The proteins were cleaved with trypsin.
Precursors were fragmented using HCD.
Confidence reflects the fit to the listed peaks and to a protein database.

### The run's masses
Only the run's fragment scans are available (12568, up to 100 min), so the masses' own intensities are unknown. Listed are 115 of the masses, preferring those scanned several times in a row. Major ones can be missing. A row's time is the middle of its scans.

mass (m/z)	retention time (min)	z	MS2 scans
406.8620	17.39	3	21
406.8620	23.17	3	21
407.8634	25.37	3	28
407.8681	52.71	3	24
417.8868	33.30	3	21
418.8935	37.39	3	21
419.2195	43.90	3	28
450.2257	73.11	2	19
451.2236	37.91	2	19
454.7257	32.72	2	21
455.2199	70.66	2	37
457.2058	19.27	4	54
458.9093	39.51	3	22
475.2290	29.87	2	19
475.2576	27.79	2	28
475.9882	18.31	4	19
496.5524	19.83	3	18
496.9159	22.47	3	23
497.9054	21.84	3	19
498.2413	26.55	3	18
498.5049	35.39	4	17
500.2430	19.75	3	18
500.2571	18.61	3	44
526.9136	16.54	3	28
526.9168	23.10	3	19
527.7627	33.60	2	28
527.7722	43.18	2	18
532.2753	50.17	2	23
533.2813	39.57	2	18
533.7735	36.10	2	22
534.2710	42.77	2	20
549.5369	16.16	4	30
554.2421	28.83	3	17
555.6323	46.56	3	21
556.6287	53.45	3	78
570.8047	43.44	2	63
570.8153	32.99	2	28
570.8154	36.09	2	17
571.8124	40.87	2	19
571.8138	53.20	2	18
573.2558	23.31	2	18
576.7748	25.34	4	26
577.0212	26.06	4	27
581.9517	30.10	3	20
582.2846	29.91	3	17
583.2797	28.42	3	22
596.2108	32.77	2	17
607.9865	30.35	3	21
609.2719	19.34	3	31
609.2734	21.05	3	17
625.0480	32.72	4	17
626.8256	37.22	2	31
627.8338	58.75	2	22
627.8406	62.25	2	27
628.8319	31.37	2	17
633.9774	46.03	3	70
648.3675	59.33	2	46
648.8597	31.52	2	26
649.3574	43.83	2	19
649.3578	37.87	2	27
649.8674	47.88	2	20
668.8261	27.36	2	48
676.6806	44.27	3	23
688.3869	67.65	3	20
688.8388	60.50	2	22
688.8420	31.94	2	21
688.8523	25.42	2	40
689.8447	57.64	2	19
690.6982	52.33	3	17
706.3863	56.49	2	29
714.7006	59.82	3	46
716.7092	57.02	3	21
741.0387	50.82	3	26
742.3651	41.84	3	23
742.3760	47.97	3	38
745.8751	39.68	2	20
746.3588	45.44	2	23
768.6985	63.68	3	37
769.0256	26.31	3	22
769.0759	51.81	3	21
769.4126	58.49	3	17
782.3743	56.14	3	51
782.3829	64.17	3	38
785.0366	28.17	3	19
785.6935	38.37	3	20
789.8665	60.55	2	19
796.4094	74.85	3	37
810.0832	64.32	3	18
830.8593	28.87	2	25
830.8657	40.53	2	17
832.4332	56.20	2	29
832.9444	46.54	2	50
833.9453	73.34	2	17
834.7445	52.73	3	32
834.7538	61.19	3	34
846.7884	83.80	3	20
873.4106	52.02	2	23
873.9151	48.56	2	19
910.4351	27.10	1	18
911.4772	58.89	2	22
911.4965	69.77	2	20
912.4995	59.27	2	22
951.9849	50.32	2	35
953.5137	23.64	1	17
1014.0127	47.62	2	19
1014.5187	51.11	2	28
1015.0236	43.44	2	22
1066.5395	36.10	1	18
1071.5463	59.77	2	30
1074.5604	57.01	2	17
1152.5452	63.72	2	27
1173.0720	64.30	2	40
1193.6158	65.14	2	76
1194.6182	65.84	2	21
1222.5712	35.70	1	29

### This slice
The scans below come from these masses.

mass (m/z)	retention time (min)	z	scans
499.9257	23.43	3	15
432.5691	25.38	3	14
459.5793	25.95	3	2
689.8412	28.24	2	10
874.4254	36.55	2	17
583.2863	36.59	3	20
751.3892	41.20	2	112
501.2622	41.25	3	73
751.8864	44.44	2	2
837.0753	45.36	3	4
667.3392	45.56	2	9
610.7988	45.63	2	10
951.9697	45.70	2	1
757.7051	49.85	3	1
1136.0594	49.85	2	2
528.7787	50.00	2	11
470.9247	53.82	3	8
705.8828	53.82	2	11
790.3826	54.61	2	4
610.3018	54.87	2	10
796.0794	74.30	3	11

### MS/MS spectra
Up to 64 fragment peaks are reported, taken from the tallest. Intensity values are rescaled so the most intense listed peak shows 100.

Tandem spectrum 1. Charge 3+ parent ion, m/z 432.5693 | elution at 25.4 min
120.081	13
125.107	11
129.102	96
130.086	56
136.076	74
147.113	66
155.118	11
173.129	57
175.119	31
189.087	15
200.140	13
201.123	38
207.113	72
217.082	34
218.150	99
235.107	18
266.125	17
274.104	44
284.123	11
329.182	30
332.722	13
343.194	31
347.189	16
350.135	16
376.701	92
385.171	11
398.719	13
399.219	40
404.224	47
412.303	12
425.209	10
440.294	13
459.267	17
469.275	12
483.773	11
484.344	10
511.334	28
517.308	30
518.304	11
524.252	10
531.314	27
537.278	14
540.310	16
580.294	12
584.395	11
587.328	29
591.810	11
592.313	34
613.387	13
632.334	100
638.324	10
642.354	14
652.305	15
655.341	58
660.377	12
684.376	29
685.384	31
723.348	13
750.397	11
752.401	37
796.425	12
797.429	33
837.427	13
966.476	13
Fragment matches:
218.150,y2
129.102,y1-H2O
147.113,y1
173.129,a2
130.086,y1-NH3
274.104,int SEG
201.123,b2
329.182,y3-H2O
531.314,y5
347.189,y3
398.719,y7(2+)
200.140,y2-H2O
796.425,y7
483.773,y9(2+)
591.810,y11(2+)
Top hit: LSEGLHQAIEAK
Reliability: 99%

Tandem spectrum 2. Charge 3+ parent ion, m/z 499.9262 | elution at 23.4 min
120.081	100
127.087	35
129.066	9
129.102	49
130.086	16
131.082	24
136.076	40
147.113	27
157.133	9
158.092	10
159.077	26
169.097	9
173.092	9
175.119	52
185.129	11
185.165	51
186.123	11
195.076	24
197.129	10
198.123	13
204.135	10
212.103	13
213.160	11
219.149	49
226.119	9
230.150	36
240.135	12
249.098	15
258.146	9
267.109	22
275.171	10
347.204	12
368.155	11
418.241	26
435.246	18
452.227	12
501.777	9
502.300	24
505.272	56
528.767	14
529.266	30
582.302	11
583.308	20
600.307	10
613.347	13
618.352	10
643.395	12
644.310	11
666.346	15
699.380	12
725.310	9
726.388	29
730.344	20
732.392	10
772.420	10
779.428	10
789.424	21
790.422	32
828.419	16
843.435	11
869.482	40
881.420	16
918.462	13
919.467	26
Fragment matches:
505.272,y5
175.119,y1
185.165,a2
418.241,y4
789.424,y8
918.462,y9
347.204,y3
213.160,b2
368.155,int TEH
732.392,y7
158.092,y1-NH3
618.352,y6
Top hit: VLTEHEGNISATAR
Reliability: 99%

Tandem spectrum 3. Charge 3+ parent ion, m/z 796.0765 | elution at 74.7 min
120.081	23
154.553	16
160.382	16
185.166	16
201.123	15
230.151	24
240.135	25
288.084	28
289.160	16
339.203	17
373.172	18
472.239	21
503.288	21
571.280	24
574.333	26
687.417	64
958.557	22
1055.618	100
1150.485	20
Fragment matches:
1055.618,y10
687.417,y6
574.333,y5
958.557,y9
503.288,y4
289.160,y2
201.123,int TV
Top hit: NGDIVALDGVEM[+15.9949]TPATVLATLNR
Reliability: 90%

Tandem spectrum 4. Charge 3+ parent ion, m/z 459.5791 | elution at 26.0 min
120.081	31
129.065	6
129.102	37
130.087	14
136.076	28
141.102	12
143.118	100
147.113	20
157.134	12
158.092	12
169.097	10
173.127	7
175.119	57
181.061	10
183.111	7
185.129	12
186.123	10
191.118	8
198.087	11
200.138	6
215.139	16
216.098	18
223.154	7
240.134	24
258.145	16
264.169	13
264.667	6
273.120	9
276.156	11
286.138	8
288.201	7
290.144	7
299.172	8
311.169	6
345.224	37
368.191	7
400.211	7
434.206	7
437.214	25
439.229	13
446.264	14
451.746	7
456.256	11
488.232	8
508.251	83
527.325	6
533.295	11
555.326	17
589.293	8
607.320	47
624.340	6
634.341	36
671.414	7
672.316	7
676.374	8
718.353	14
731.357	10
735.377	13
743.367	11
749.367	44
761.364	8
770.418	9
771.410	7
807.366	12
Fragment matches:
508.251,y4
175.119,y1
607.320,y5
120.081,b2-H2O(2+)
437.214,y3
240.134,b2-NH3
555.326,b6
718.353,y6-NH3
439.229,b5-NH3
735.377,y6
158.092,y1-NH3
456.256,b5
273.120,y2-NH3
770.418,b8
299.172,int QVA
191.118,b4-H2O(2+)
290.144,y2
368.191,y6(2+)
129.065,b1
624.340,b7-H2O
311.169,b3-NH3
Top hit: [+57.0215]-AKAAGVSQVAFDR
Reliability: 50%
Alternatives: AK[+57.0215]AAGVSQVAFDR, probability 10%
Positional isomers that this scan does not fully resolve.

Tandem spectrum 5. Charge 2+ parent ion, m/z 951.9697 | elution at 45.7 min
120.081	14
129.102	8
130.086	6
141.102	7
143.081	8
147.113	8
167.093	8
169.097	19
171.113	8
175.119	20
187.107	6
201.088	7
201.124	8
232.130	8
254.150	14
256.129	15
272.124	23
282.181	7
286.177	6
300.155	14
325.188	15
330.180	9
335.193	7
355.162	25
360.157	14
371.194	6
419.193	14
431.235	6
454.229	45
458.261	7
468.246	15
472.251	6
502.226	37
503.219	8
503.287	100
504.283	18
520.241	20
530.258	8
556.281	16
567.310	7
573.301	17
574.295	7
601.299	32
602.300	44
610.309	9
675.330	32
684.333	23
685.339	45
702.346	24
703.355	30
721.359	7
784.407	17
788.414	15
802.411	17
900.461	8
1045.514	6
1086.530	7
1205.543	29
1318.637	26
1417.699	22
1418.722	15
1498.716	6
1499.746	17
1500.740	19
Fragment matches:
503.287,y5
675.330,y7
1205.543,y11
1318.637,y12
1417.699,y13
1500.740,y14-NH3 iso1
1499.746,y14-NH3
802.411,y15(2+)
788.414,y8
468.246,b5-H2O
300.155,b3
129.102,y1-H2O
147.113,y1
171.113,b2
567.310,b6-H2O
335.193,y3
286.177,int SVV
371.194,int EQI
1045.514,y10
130.086,y1-NH3
Top hit: LGESVVIC[+57.0215]EQIGDPATSK
Reliability: 90%

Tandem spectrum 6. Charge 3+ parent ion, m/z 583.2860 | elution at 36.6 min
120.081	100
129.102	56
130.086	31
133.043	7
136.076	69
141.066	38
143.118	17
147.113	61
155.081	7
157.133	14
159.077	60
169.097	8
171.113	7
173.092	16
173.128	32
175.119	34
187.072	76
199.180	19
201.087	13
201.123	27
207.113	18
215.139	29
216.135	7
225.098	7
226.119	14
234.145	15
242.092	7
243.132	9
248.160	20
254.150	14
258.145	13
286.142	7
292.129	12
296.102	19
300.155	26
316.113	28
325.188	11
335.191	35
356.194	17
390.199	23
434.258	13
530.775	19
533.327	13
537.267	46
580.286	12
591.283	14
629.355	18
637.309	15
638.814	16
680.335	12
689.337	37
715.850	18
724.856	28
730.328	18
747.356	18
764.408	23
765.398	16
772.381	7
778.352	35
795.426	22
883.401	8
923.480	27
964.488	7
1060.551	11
Fragment matches:
120.081,F immonium
187.072,b2
147.113,y1
159.077,a2
129.102,y1-H2O
689.337,y12(2+)
335.191,y3
130.086,y1-NH3
724.856,y13(2+)
923.480,y8
300.155,b3
795.426,y7
248.160,y2
530.775,y9(2+)
715.850,y13-H2O(2+)
638.814,y11(2+)
173.092,int AT
434.258,y4
533.327,y5
680.335,y12-H2O(2+)
1060.551,y9
772.381,y14-H2O(2+)
155.081,int AT-H2O
Top hit: ADLATSEHQFDVVSTK
Reliability: 99%

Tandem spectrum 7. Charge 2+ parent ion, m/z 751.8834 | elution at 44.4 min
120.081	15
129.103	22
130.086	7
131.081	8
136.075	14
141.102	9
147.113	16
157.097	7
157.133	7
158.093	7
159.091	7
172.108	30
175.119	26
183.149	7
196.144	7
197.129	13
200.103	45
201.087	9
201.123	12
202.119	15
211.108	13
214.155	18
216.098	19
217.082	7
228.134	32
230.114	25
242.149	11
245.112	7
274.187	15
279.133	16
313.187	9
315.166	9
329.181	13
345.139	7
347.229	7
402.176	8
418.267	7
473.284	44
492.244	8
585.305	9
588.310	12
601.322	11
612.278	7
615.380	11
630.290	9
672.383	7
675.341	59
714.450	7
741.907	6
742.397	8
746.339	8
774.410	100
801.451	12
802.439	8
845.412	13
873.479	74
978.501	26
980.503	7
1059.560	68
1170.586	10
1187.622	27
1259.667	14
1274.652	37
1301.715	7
Fragment matches:
774.410,y7
873.479,y8
1059.560,y9
675.341,y6
473.284,y4
1274.652,y11
228.134,b2
1187.622,y10
175.119,y1
216.098,int QS
214.155,int QL-CO
211.108,b2-NH3
588.310,y5
242.149,int QL
1170.586,y10-NH3
315.166,b3
585.305,y10-H2O(2+)
402.176,int SQW
612.278,b5-NH3
159.091,W immonium
158.093,y1-NH3
Top hit: VQSQWVVSDGQLR picked at isotope +1
Reliability: 90%

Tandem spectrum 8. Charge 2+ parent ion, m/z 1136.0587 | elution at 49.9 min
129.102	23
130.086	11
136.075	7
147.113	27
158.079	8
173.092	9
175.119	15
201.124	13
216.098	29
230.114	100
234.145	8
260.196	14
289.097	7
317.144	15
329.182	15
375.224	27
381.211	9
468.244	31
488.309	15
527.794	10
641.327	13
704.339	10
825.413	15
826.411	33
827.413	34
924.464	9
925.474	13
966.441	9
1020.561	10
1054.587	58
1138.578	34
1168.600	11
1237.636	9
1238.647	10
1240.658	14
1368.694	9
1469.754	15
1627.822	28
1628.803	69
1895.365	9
Fragment matches:
230.114,b2
468.244,y4
147.113,y1
129.102,y1-H2O
825.413,y8
329.182,b3
317.144,int TNT
130.086,y1-NH3
1238.647,y12 iso1
381.211,y3
924.464,y9
1237.636,y12
234.145,y2
136.075,Y immonium
Top hit: TQVTNTPYEALEVGQTASFSK
Reliability: 90%

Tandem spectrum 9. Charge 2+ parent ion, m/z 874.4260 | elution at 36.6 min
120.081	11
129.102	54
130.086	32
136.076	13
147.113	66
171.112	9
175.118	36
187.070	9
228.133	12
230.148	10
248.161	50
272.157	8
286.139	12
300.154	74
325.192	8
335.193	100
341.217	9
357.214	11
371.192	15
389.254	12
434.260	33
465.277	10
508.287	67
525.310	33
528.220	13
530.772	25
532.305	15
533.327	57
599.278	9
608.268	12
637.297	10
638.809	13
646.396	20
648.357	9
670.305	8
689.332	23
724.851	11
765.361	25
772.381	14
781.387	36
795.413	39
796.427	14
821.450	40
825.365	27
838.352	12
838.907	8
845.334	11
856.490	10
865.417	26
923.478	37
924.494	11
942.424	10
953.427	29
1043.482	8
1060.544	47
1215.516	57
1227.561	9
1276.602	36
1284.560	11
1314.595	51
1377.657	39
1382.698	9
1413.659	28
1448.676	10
Same neutral mass as scan 6, in a different charge state and at about the same time. The peaks in common include that scan's y5, y7, y8, y9, y9(2+), y11(2+), y12(2+) and y13(2+).
Fragment matches:
335.193,y3
300.154,b3
147.113,y1
1215.516,b11
533.327,y5
129.102,y1-H2O
1314.595,b12
248.161,y2
1060.544,y9
1377.657,y12
795.413,y7
923.478,y8
1276.602,y11
781.387,y14(2+)
434.260,y4
130.086,y1-NH3
953.427,b9
1413.659,b13
825.365,b8
865.417,precursor-H2O(2+)
530.772,y9(2+)
689.332,y12(2+)
371.192,b4
772.381,y14-H2O(2+)
528.220,int HQFD
638.809,y11(2+)
608.268,b11(2+)
120.081,F immonium
724.851,y13(2+)
1448.676,y13
230.148,y2-H2O
187.070,b2
648.357,y6
272.157,a3
670.305,b7-H2O
838.907,y15(2+)
Top hit: ADLATSEHQFDVVSTK
Reliability: 99%

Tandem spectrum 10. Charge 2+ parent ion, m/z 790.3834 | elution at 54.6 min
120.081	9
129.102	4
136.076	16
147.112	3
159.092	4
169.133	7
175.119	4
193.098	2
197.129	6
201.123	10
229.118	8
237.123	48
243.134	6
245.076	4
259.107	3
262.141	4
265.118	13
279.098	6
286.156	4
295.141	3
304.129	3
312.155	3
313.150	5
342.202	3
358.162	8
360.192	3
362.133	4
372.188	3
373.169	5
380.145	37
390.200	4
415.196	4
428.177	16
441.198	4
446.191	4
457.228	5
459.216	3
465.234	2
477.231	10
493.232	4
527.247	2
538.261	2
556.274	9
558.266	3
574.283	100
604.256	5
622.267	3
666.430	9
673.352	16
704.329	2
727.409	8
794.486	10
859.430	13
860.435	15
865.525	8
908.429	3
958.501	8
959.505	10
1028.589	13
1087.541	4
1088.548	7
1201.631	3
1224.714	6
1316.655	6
Fragment matches:
574.283,y5
237.123,a2
380.145,b3
673.352,y6
428.177,int PSQD
136.076,Y immonium
859.430,y7
265.118,b2
201.123,int DL-CO
477.231,y4
556.274,y5-H2O
358.162,int DLE
229.118,int DL
958.501,y8
169.133,int VP-CO
243.134,int LE
197.129,int VP
279.098,int YD
604.256,b5-H2O
373.169,y3-NH3
457.228,int DLEV
313.150,int PSQ
1087.541,y9
129.102,y1-H2O
390.200,y3
415.196,int EVW
286.156,int VW
159.092,W immonium
262.141,y2
493.232,b4
362.133,b3-H2O
372.188,y3-H2O
459.216,y4-H2O
622.267,b5
295.141,int PSQ-H2O
147.112,y1
342.202,int LEV
465.234,a4
Top hit: TYDLEVWVPSQDK
Reliability: 99%

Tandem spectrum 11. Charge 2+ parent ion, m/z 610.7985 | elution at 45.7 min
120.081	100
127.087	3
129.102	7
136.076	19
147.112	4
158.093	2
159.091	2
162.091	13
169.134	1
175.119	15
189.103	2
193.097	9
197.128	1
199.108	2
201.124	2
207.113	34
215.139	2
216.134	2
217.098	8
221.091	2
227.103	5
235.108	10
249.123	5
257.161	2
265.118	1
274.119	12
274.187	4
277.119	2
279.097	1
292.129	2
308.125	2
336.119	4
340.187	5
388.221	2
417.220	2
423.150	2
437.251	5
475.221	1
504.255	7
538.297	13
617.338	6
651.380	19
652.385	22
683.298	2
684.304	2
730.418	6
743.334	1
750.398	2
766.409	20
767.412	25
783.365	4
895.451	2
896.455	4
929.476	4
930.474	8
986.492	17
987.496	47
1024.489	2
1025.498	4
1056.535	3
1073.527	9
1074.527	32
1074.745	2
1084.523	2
Fragment matches:
120.081,F immonium
207.113,a2
766.409,y6
136.076,Y immonium
651.380,y5
986.492,y8
175.119,y1
538.297,y4
274.119,b3-H2O
235.108,b2
193.097,int GY-CO
1073.527,y9
217.098,b2-H2O
437.251,y3
929.476,y7
274.187,y2
336.119,int GYD
292.129,b3
257.161,y2-NH3
423.150,int SGYD
215.139,int LT
158.093,y1-NH3
308.125,int SGY
221.091,int GY
683.298,b6
279.097,int YD
265.118,int TY
197.128,int LT-H2O
Top hit: FSGYDLTYVR
Reliability: 99%

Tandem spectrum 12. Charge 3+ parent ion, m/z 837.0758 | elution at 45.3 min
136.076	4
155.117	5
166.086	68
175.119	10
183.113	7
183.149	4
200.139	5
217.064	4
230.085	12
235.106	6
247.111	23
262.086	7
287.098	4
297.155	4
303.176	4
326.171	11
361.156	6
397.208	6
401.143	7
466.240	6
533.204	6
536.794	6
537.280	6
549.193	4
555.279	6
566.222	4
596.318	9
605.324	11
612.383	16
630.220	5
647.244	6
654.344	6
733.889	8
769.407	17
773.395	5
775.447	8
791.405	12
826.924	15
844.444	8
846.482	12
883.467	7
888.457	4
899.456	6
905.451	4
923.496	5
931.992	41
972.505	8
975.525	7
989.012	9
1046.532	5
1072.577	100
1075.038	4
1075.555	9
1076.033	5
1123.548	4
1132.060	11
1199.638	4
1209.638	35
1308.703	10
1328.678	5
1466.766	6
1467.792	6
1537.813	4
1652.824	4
Fragment matches:
1072.577,y9
931.992,y17(2+)
1209.638,y10
247.111,b2
769.407,y14(2+)
612.383,y5
826.924,y15(2+)
846.482,y7
605.324,y10(2+)
326.171,int PLD
1132.060,y21(2+)
1308.703,y11
175.119,y1
989.012,y18(2+)
596.318,y10-H2O(2+)
775.447,y6
733.889,y13(2+)
975.525,y8
883.467,y16(2+)
183.113,b2-CH4SO
262.086,int M[+15.9949]N
401.143,int NGDN
1466.766,y13
533.204,b5
555.279,int PLDASA
536.794,y9(2+)
235.106,int AY
647.244,b6
397.208,int PLDA
361.156,b3
1046.532,y19(2+)
630.220,b6-NH3
1075.038,y20(2+)
1652.824,y15
297.155,b3-CH4SO
1123.548,y21-NH3(2+)
1537.813,y14
303.176,y2
287.098,int NGD
136.076,Y immonium
Top hit: VM[+15.9949]NGDNPLDASAVHPEAYPLVQR
Reliability: 99%

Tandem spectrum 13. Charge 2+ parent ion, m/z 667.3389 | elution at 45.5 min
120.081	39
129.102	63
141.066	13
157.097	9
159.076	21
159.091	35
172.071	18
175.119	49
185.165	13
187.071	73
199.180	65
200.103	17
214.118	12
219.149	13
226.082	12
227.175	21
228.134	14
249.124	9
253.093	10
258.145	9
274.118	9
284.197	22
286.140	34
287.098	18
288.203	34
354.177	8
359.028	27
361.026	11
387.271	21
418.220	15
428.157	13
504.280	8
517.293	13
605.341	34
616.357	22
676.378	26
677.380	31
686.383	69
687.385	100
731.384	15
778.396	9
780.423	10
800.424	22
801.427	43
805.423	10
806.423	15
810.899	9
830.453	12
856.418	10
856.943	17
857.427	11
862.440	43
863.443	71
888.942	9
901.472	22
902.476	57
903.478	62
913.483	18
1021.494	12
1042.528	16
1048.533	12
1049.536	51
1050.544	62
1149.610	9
Fragment matches:
187.071,b2
686.383,y6
175.119,y1
120.081,F immonium
286.140,b3
288.203,y2
901.472,y8
800.424,y7
387.271,y3
159.076,a2
1048.533,y9
258.145,a3
Top hit: GEVFTNPSDVLR
Reliability: 99%

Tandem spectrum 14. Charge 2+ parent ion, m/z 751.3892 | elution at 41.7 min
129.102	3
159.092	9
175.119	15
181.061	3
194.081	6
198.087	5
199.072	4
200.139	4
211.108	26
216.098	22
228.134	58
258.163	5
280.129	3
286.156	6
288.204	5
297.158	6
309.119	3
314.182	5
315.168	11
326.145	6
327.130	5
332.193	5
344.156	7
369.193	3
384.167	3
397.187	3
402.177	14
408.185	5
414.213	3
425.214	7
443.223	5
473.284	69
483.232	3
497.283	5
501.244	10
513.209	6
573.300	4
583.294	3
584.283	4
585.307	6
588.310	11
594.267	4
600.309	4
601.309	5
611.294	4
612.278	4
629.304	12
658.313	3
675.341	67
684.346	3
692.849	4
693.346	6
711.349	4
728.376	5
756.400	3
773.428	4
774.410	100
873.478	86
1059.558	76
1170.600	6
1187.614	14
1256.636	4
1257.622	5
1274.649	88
Fragment matches:
774.410,y7
1274.649,y11
873.478,y8
1059.558,y9
473.284,y4
675.341,y6
228.134,b2
211.108,b2-NH3
216.098,int QS
175.119,y1
1187.614,y10
402.177,int SQW
629.304,b5
588.310,y5
315.168,b3
501.244,int SQWV
159.092,W immonium
425.214,b4-H2O
344.156,int QSQ
297.158,b3-H2O
1170.600,y10-NH3
326.145,int QSQ-H2O
585.307,y10-H2O(2+)
286.156,int WV
693.346,y12-NH3(2+)
728.376,b6
198.087,int QS-H2O
601.309,a5
1257.622,y11-NH3
288.204,y2
443.223,b4
612.278,b5-NH3
611.294,b5-H2O
200.139,a2
1256.636,y11-H2O
692.849,y12-H2O(2+)
711.349,b6-NH3
658.313,y6-NH3
414.213,int QWV
756.400,y7-H2O
384.167,int SQW-H2O
Top hit: VQSQWVVSDGQLR
Reliability: 99%

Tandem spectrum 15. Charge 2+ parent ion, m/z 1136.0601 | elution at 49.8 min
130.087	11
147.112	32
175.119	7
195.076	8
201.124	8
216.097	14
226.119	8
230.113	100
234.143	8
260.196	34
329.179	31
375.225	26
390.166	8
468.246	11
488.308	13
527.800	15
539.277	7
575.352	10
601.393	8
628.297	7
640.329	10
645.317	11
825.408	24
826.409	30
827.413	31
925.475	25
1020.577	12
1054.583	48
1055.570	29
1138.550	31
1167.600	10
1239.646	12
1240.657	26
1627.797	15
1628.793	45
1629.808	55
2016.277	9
Same precursor as scan 8 and at about the same time. Recurring here: that scan's b2, b3, y1, y2, y4 and y8.
Fragment matches:
230.113,b2
147.112,y1
329.179,b3
825.408,y8
468.246,y4
130.087,y1-NH3
645.317,b6
640.329,y6
390.166,int PYE
234.143,y2
539.277,y5
628.297,b6-NH3
Top hit: TQVTNTPYEALEVGQTASFSK
Reliability: 90%

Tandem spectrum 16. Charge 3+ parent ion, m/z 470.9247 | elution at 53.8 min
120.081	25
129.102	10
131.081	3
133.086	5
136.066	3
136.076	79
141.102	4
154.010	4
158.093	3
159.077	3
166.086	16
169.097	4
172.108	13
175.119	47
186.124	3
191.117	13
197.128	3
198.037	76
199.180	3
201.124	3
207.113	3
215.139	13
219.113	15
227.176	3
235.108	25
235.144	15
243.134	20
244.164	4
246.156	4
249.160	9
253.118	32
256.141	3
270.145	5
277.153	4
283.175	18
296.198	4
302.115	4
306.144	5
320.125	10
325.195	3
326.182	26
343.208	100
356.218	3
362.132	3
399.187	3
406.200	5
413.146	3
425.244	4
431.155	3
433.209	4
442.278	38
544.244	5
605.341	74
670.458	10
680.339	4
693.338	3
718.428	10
Fragment matches:
343.208,y3
136.076,Y immonium
605.341,y5
175.119,y1
442.278,y4
326.182,y3-NH3
243.134,b2
215.139,a2
172.108,y3(2+)
718.428,y6
249.160,int LY-CO
406.200,b3
246.156,y2
169.097,int PA
277.153,int LY
141.102,int PA-CO
199.180,int LL-CO
227.176,int LL
693.338,b6
158.093,y1-NH3
201.124,int SL
197.128,int VP
Top hit: LEYSSLLYVPAR
Reliability: 99%

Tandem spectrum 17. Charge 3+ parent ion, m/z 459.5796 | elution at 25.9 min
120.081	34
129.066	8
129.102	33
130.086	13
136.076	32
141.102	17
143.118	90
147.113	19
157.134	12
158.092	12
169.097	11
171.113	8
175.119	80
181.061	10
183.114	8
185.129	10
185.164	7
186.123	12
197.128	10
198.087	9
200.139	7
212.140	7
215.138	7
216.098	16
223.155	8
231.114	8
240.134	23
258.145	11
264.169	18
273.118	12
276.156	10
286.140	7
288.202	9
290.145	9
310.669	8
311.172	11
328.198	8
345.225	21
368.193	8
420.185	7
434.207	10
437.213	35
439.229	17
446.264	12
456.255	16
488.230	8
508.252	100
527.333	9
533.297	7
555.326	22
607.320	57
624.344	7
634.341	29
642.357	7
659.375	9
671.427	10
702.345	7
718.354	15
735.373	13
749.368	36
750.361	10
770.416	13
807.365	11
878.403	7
Fragment matches:
508.252,y4
143.118,int VA-CO
175.119,y1
607.320,y5
437.213,y3
120.081,b2-H2O(2+)
240.134,b2-NH3
555.326,b6
439.229,b5-NH3
456.255,b5
216.098,int SQ
718.354,y6-NH3
735.373,y6
770.416,b8
273.118,y2-NH3
158.092,y1-NH3
311.172,b3-NH3
527.333,a6
198.087,int SQ-H2O
290.145,y2
129.066,b1
368.193,y6(2+)
171.113,int VA
328.198,b3
624.344,b7-H2O
642.357,b7
420.185,y3-NH3
200.139,int KA
Top hit: [+57.0215]-AKAAGVSQVAFDR
Reliability: 65%

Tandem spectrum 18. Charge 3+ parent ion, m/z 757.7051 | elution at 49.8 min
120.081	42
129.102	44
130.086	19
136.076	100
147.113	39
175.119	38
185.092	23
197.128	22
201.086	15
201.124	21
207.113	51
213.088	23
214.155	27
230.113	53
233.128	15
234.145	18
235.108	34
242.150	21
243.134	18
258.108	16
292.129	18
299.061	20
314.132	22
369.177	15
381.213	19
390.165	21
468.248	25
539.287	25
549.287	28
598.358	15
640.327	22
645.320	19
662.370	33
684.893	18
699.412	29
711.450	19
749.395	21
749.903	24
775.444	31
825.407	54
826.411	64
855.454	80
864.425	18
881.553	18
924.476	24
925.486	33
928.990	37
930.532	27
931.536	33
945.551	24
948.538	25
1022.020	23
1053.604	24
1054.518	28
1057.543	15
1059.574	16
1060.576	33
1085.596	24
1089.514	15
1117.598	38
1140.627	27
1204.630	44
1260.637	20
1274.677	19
The same neutral mass as scan 8, at another charge and at about the same time. Shared peaks include scan 8's b2, y1, y2, y3, y4, y8 and y9.
Fragment matches:
136.076,Y immonium
825.407,y8
230.113,b2
129.102,y1-H2O
120.081,F immonium
147.113,y1
539.287,y5
468.248,y4
924.476,y9
213.088,b2-NH3
640.327,y6
390.165,int PYE
381.213,y3
130.086,y1-NH3
645.320,b6
864.425,y16(2+)
234.145,y2
Top hit: TQVTNTPYEALEVGQTASFSK
Reliability: 99%

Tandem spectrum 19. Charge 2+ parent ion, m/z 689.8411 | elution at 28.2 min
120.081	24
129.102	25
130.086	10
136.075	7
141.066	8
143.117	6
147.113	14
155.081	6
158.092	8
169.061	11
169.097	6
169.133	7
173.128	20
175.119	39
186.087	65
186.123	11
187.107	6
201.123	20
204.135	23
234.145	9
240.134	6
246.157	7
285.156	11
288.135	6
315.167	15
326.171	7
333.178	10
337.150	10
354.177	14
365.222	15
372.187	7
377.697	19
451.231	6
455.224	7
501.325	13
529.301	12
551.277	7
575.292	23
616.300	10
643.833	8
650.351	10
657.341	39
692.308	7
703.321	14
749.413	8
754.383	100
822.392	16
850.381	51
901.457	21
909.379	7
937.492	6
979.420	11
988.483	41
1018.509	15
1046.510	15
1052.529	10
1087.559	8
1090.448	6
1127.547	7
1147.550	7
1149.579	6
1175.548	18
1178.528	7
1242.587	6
Fragment matches:
850.381,b6
129.102,y1-H2O
120.081,F immonium
204.135,y2
1175.548,b9
822.392,a6
1046.510,b8
1018.509,a8
315.167,y3-H2O
147.113,y1
703.321,b5
529.301,y5
186.123,y2-H2O
130.086,y1-NH3
333.178,y3
1147.550,y10-H2O
326.171,int PVE
187.107,y2-NH3
Top hit: [+57.0215]-RVETC[+57.0215]FPVEGK
Reliability: 45%
Alternatives: RVE[+57.0215]TC[+57.0215]FPVEGK, probability 15%
Positional isomers that this scan does not fully resolve.

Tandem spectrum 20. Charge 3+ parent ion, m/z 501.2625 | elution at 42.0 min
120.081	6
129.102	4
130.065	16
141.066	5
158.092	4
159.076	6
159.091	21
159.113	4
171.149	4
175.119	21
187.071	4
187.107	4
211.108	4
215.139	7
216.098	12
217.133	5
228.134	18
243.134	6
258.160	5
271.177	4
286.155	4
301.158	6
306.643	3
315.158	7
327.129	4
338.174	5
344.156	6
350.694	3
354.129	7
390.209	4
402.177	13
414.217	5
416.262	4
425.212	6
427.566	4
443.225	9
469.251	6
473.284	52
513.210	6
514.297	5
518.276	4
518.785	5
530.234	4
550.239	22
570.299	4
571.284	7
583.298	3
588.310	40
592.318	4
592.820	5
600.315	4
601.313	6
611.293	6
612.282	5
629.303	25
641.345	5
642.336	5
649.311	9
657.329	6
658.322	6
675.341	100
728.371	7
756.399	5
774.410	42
Same neutral mass as scan 14, at another charge and at about the same time. The peaks in common include that scan's b4, b5, b6, y1, y4, y5, y6 and y7.
Fragment matches:
675.341,y6
473.284,y4
774.410,y7
588.310,y5
629.303,b5
159.091,W immonium
175.119,y1
228.134,b2
402.177,int SQW
216.098,int QS
443.225,b4
728.371,b6
571.284,y5-NH3
611.293,b5-H2O
658.322,y6-NH3
425.212,b4-H2O
601.313,a5
657.329,y6-H2O
344.156,int QSQ
258.160,int WV-CO
414.217,int QWV
612.282,b5-NH3
338.174,y6(2+)
756.399,y7-H2O
159.113,int VS-CO
271.177,y2-NH3
187.107,int VS
286.155,int WV
530.234,int QSQW
211.108,b2-NH3
158.092,y1-NH3
570.299,y5-H2O
416.262,y3
Top hit: VQSQWVVSDGQLR
Reliability: 99%

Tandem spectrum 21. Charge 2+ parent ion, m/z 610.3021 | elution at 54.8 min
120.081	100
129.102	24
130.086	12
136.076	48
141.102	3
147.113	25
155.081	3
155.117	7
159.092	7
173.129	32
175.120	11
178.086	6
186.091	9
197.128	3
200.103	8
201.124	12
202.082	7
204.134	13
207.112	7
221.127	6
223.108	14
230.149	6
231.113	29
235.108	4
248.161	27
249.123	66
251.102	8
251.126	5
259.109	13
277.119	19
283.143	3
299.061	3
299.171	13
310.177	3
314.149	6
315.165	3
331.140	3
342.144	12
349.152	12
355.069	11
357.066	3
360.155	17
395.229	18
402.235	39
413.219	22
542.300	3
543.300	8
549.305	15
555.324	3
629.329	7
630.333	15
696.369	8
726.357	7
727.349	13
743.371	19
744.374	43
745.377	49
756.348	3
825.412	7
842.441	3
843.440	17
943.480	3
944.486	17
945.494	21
Fragment matches:
120.081,F immonium
249.123,a2
248.161,y2
147.113,y1
129.102,y1-H2O
743.371,y6
277.119,b2
395.229,y3
360.155,b3-H2O
259.109,b2-H2O
130.086,y1-NH3
349.152,int NSF
825.412,y7-NH3
629.329,y5
230.149,y2-H2O
315.165,y5(2+)
842.441,y7
943.480,y8
542.300,y4
331.140,int NSF-H2O
Top hit: EFTVNSFFTK
Reliability: 99%

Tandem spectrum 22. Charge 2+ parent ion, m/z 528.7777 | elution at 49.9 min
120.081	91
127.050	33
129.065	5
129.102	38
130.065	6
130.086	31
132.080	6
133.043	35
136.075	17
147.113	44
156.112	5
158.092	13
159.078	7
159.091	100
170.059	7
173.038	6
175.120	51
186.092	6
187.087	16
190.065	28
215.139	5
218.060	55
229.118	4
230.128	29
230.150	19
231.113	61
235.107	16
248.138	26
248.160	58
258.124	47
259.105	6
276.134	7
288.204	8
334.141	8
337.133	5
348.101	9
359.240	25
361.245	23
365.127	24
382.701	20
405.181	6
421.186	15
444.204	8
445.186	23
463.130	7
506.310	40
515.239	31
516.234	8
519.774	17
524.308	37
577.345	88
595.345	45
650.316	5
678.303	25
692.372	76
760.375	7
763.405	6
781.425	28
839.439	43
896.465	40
Fragment matches:
159.091,W immonium
120.081,F immonium
248.160,y2
258.124,b2-H2O
595.345,y5
147.113,y1
129.102,y1-H2O
524.308,y4
515.239,b4-H2O
130.086,y1-NH3
781.425,y6
248.138,a2
678.303,b5-H2O
361.245,y3
445.186,b3-NH3
382.701,y6-NH3(2+)
230.150,y2-H2O
519.774,precursor-H2O(2+)
136.075,Y immonium
235.107,int AY
421.186,int WAY
444.204,b3-H2O
276.134,b2
259.105,b2-NH3
215.139,int LT
Top hit: QFWAYLTK
Reliability: 99%

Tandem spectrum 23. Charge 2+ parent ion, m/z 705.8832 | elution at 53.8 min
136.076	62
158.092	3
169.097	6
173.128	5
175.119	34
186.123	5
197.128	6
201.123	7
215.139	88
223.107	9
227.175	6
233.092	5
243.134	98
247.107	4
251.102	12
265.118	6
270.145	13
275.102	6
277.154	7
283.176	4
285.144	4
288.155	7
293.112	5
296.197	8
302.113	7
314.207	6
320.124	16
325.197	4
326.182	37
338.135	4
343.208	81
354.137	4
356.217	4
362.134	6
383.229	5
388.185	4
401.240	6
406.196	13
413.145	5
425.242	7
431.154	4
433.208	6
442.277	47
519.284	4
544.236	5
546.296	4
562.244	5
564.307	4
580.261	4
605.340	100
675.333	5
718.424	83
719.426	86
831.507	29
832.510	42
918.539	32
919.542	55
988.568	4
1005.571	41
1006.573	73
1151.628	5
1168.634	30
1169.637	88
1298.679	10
The same neutral mass as scan 16, in a different charge state and at about the same time. Shared peaks include scan 16's b2, b3, y1, y3, y4, y5 and y6.
Fragment matches:
605.340,y5
243.134,b2
215.139,a2
718.424,y6
343.208,y3
136.076,Y immonium
442.277,y4
1005.571,y9
326.182,y3-NH3
175.119,y1
918.539,y8
1168.634,y10
831.507,y7
320.124,int YSS-H2O
406.196,b3
270.145,int SSL-H2O
251.102,int YS
223.107,int YS-CO
296.197,int SLL-H2O
201.123,int SL
277.154,int LY
288.155,int SSL
197.128,int VP
227.175,int LL
265.118,int EY-CO
401.240,int SSLL
169.097,int PA
314.207,int SLL
275.102,int EY-H2O
173.128,int SL-CO
293.112,int EY
233.092,int YS-H2O
675.333,b6-H2O
338.135,int YSS
580.261,b5
325.197,y3-H2O
388.185,b3-H2O
158.092,y1-NH3
Top hit: LEYSSLLYVPAR
Reliability: 99%

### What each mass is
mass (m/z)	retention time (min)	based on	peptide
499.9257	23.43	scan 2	VLTEHEGNISATAR
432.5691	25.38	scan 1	LSEGLHQAIEAK
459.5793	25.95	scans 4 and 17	[+57.0215]-AKAAGVSQVAFDR (uncertain)
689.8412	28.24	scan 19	[+57.0215]-RVETC[+57.0215]FPVEGK (only a guess)
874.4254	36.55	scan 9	ADLATSEHQFDVVSTK
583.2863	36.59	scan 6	ADLATSEHQFDVVSTK
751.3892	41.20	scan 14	VQSQWVVSDGQLR
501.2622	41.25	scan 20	VQSQWVVSDGQLR
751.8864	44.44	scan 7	VQSQWVVSDGQLR picked at isotope +1
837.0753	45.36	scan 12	VM[+15.9949]NGDNPLDASAVHPEAYPLVQR
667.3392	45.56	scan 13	GEVFTNPSDVLR
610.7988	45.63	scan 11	FSGYDLTYVR
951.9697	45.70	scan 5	LGESVVIC[+57.0215]EQIGDPATSK
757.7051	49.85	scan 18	TQVTNTPYEALEVGQTASFSK
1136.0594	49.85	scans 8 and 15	TQVTNTPYEALEVGQTASFSK
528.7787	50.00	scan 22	QFWAYLTK
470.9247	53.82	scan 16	LEYSSLLYVPAR
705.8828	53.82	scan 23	LEYSSLLYVPAR
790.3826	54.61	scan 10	TYDLEVWVPSQDK
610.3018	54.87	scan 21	EFTVNSFFTK
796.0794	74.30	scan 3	NGDIVALDGVEM[+15.9949]TPATVLATLNR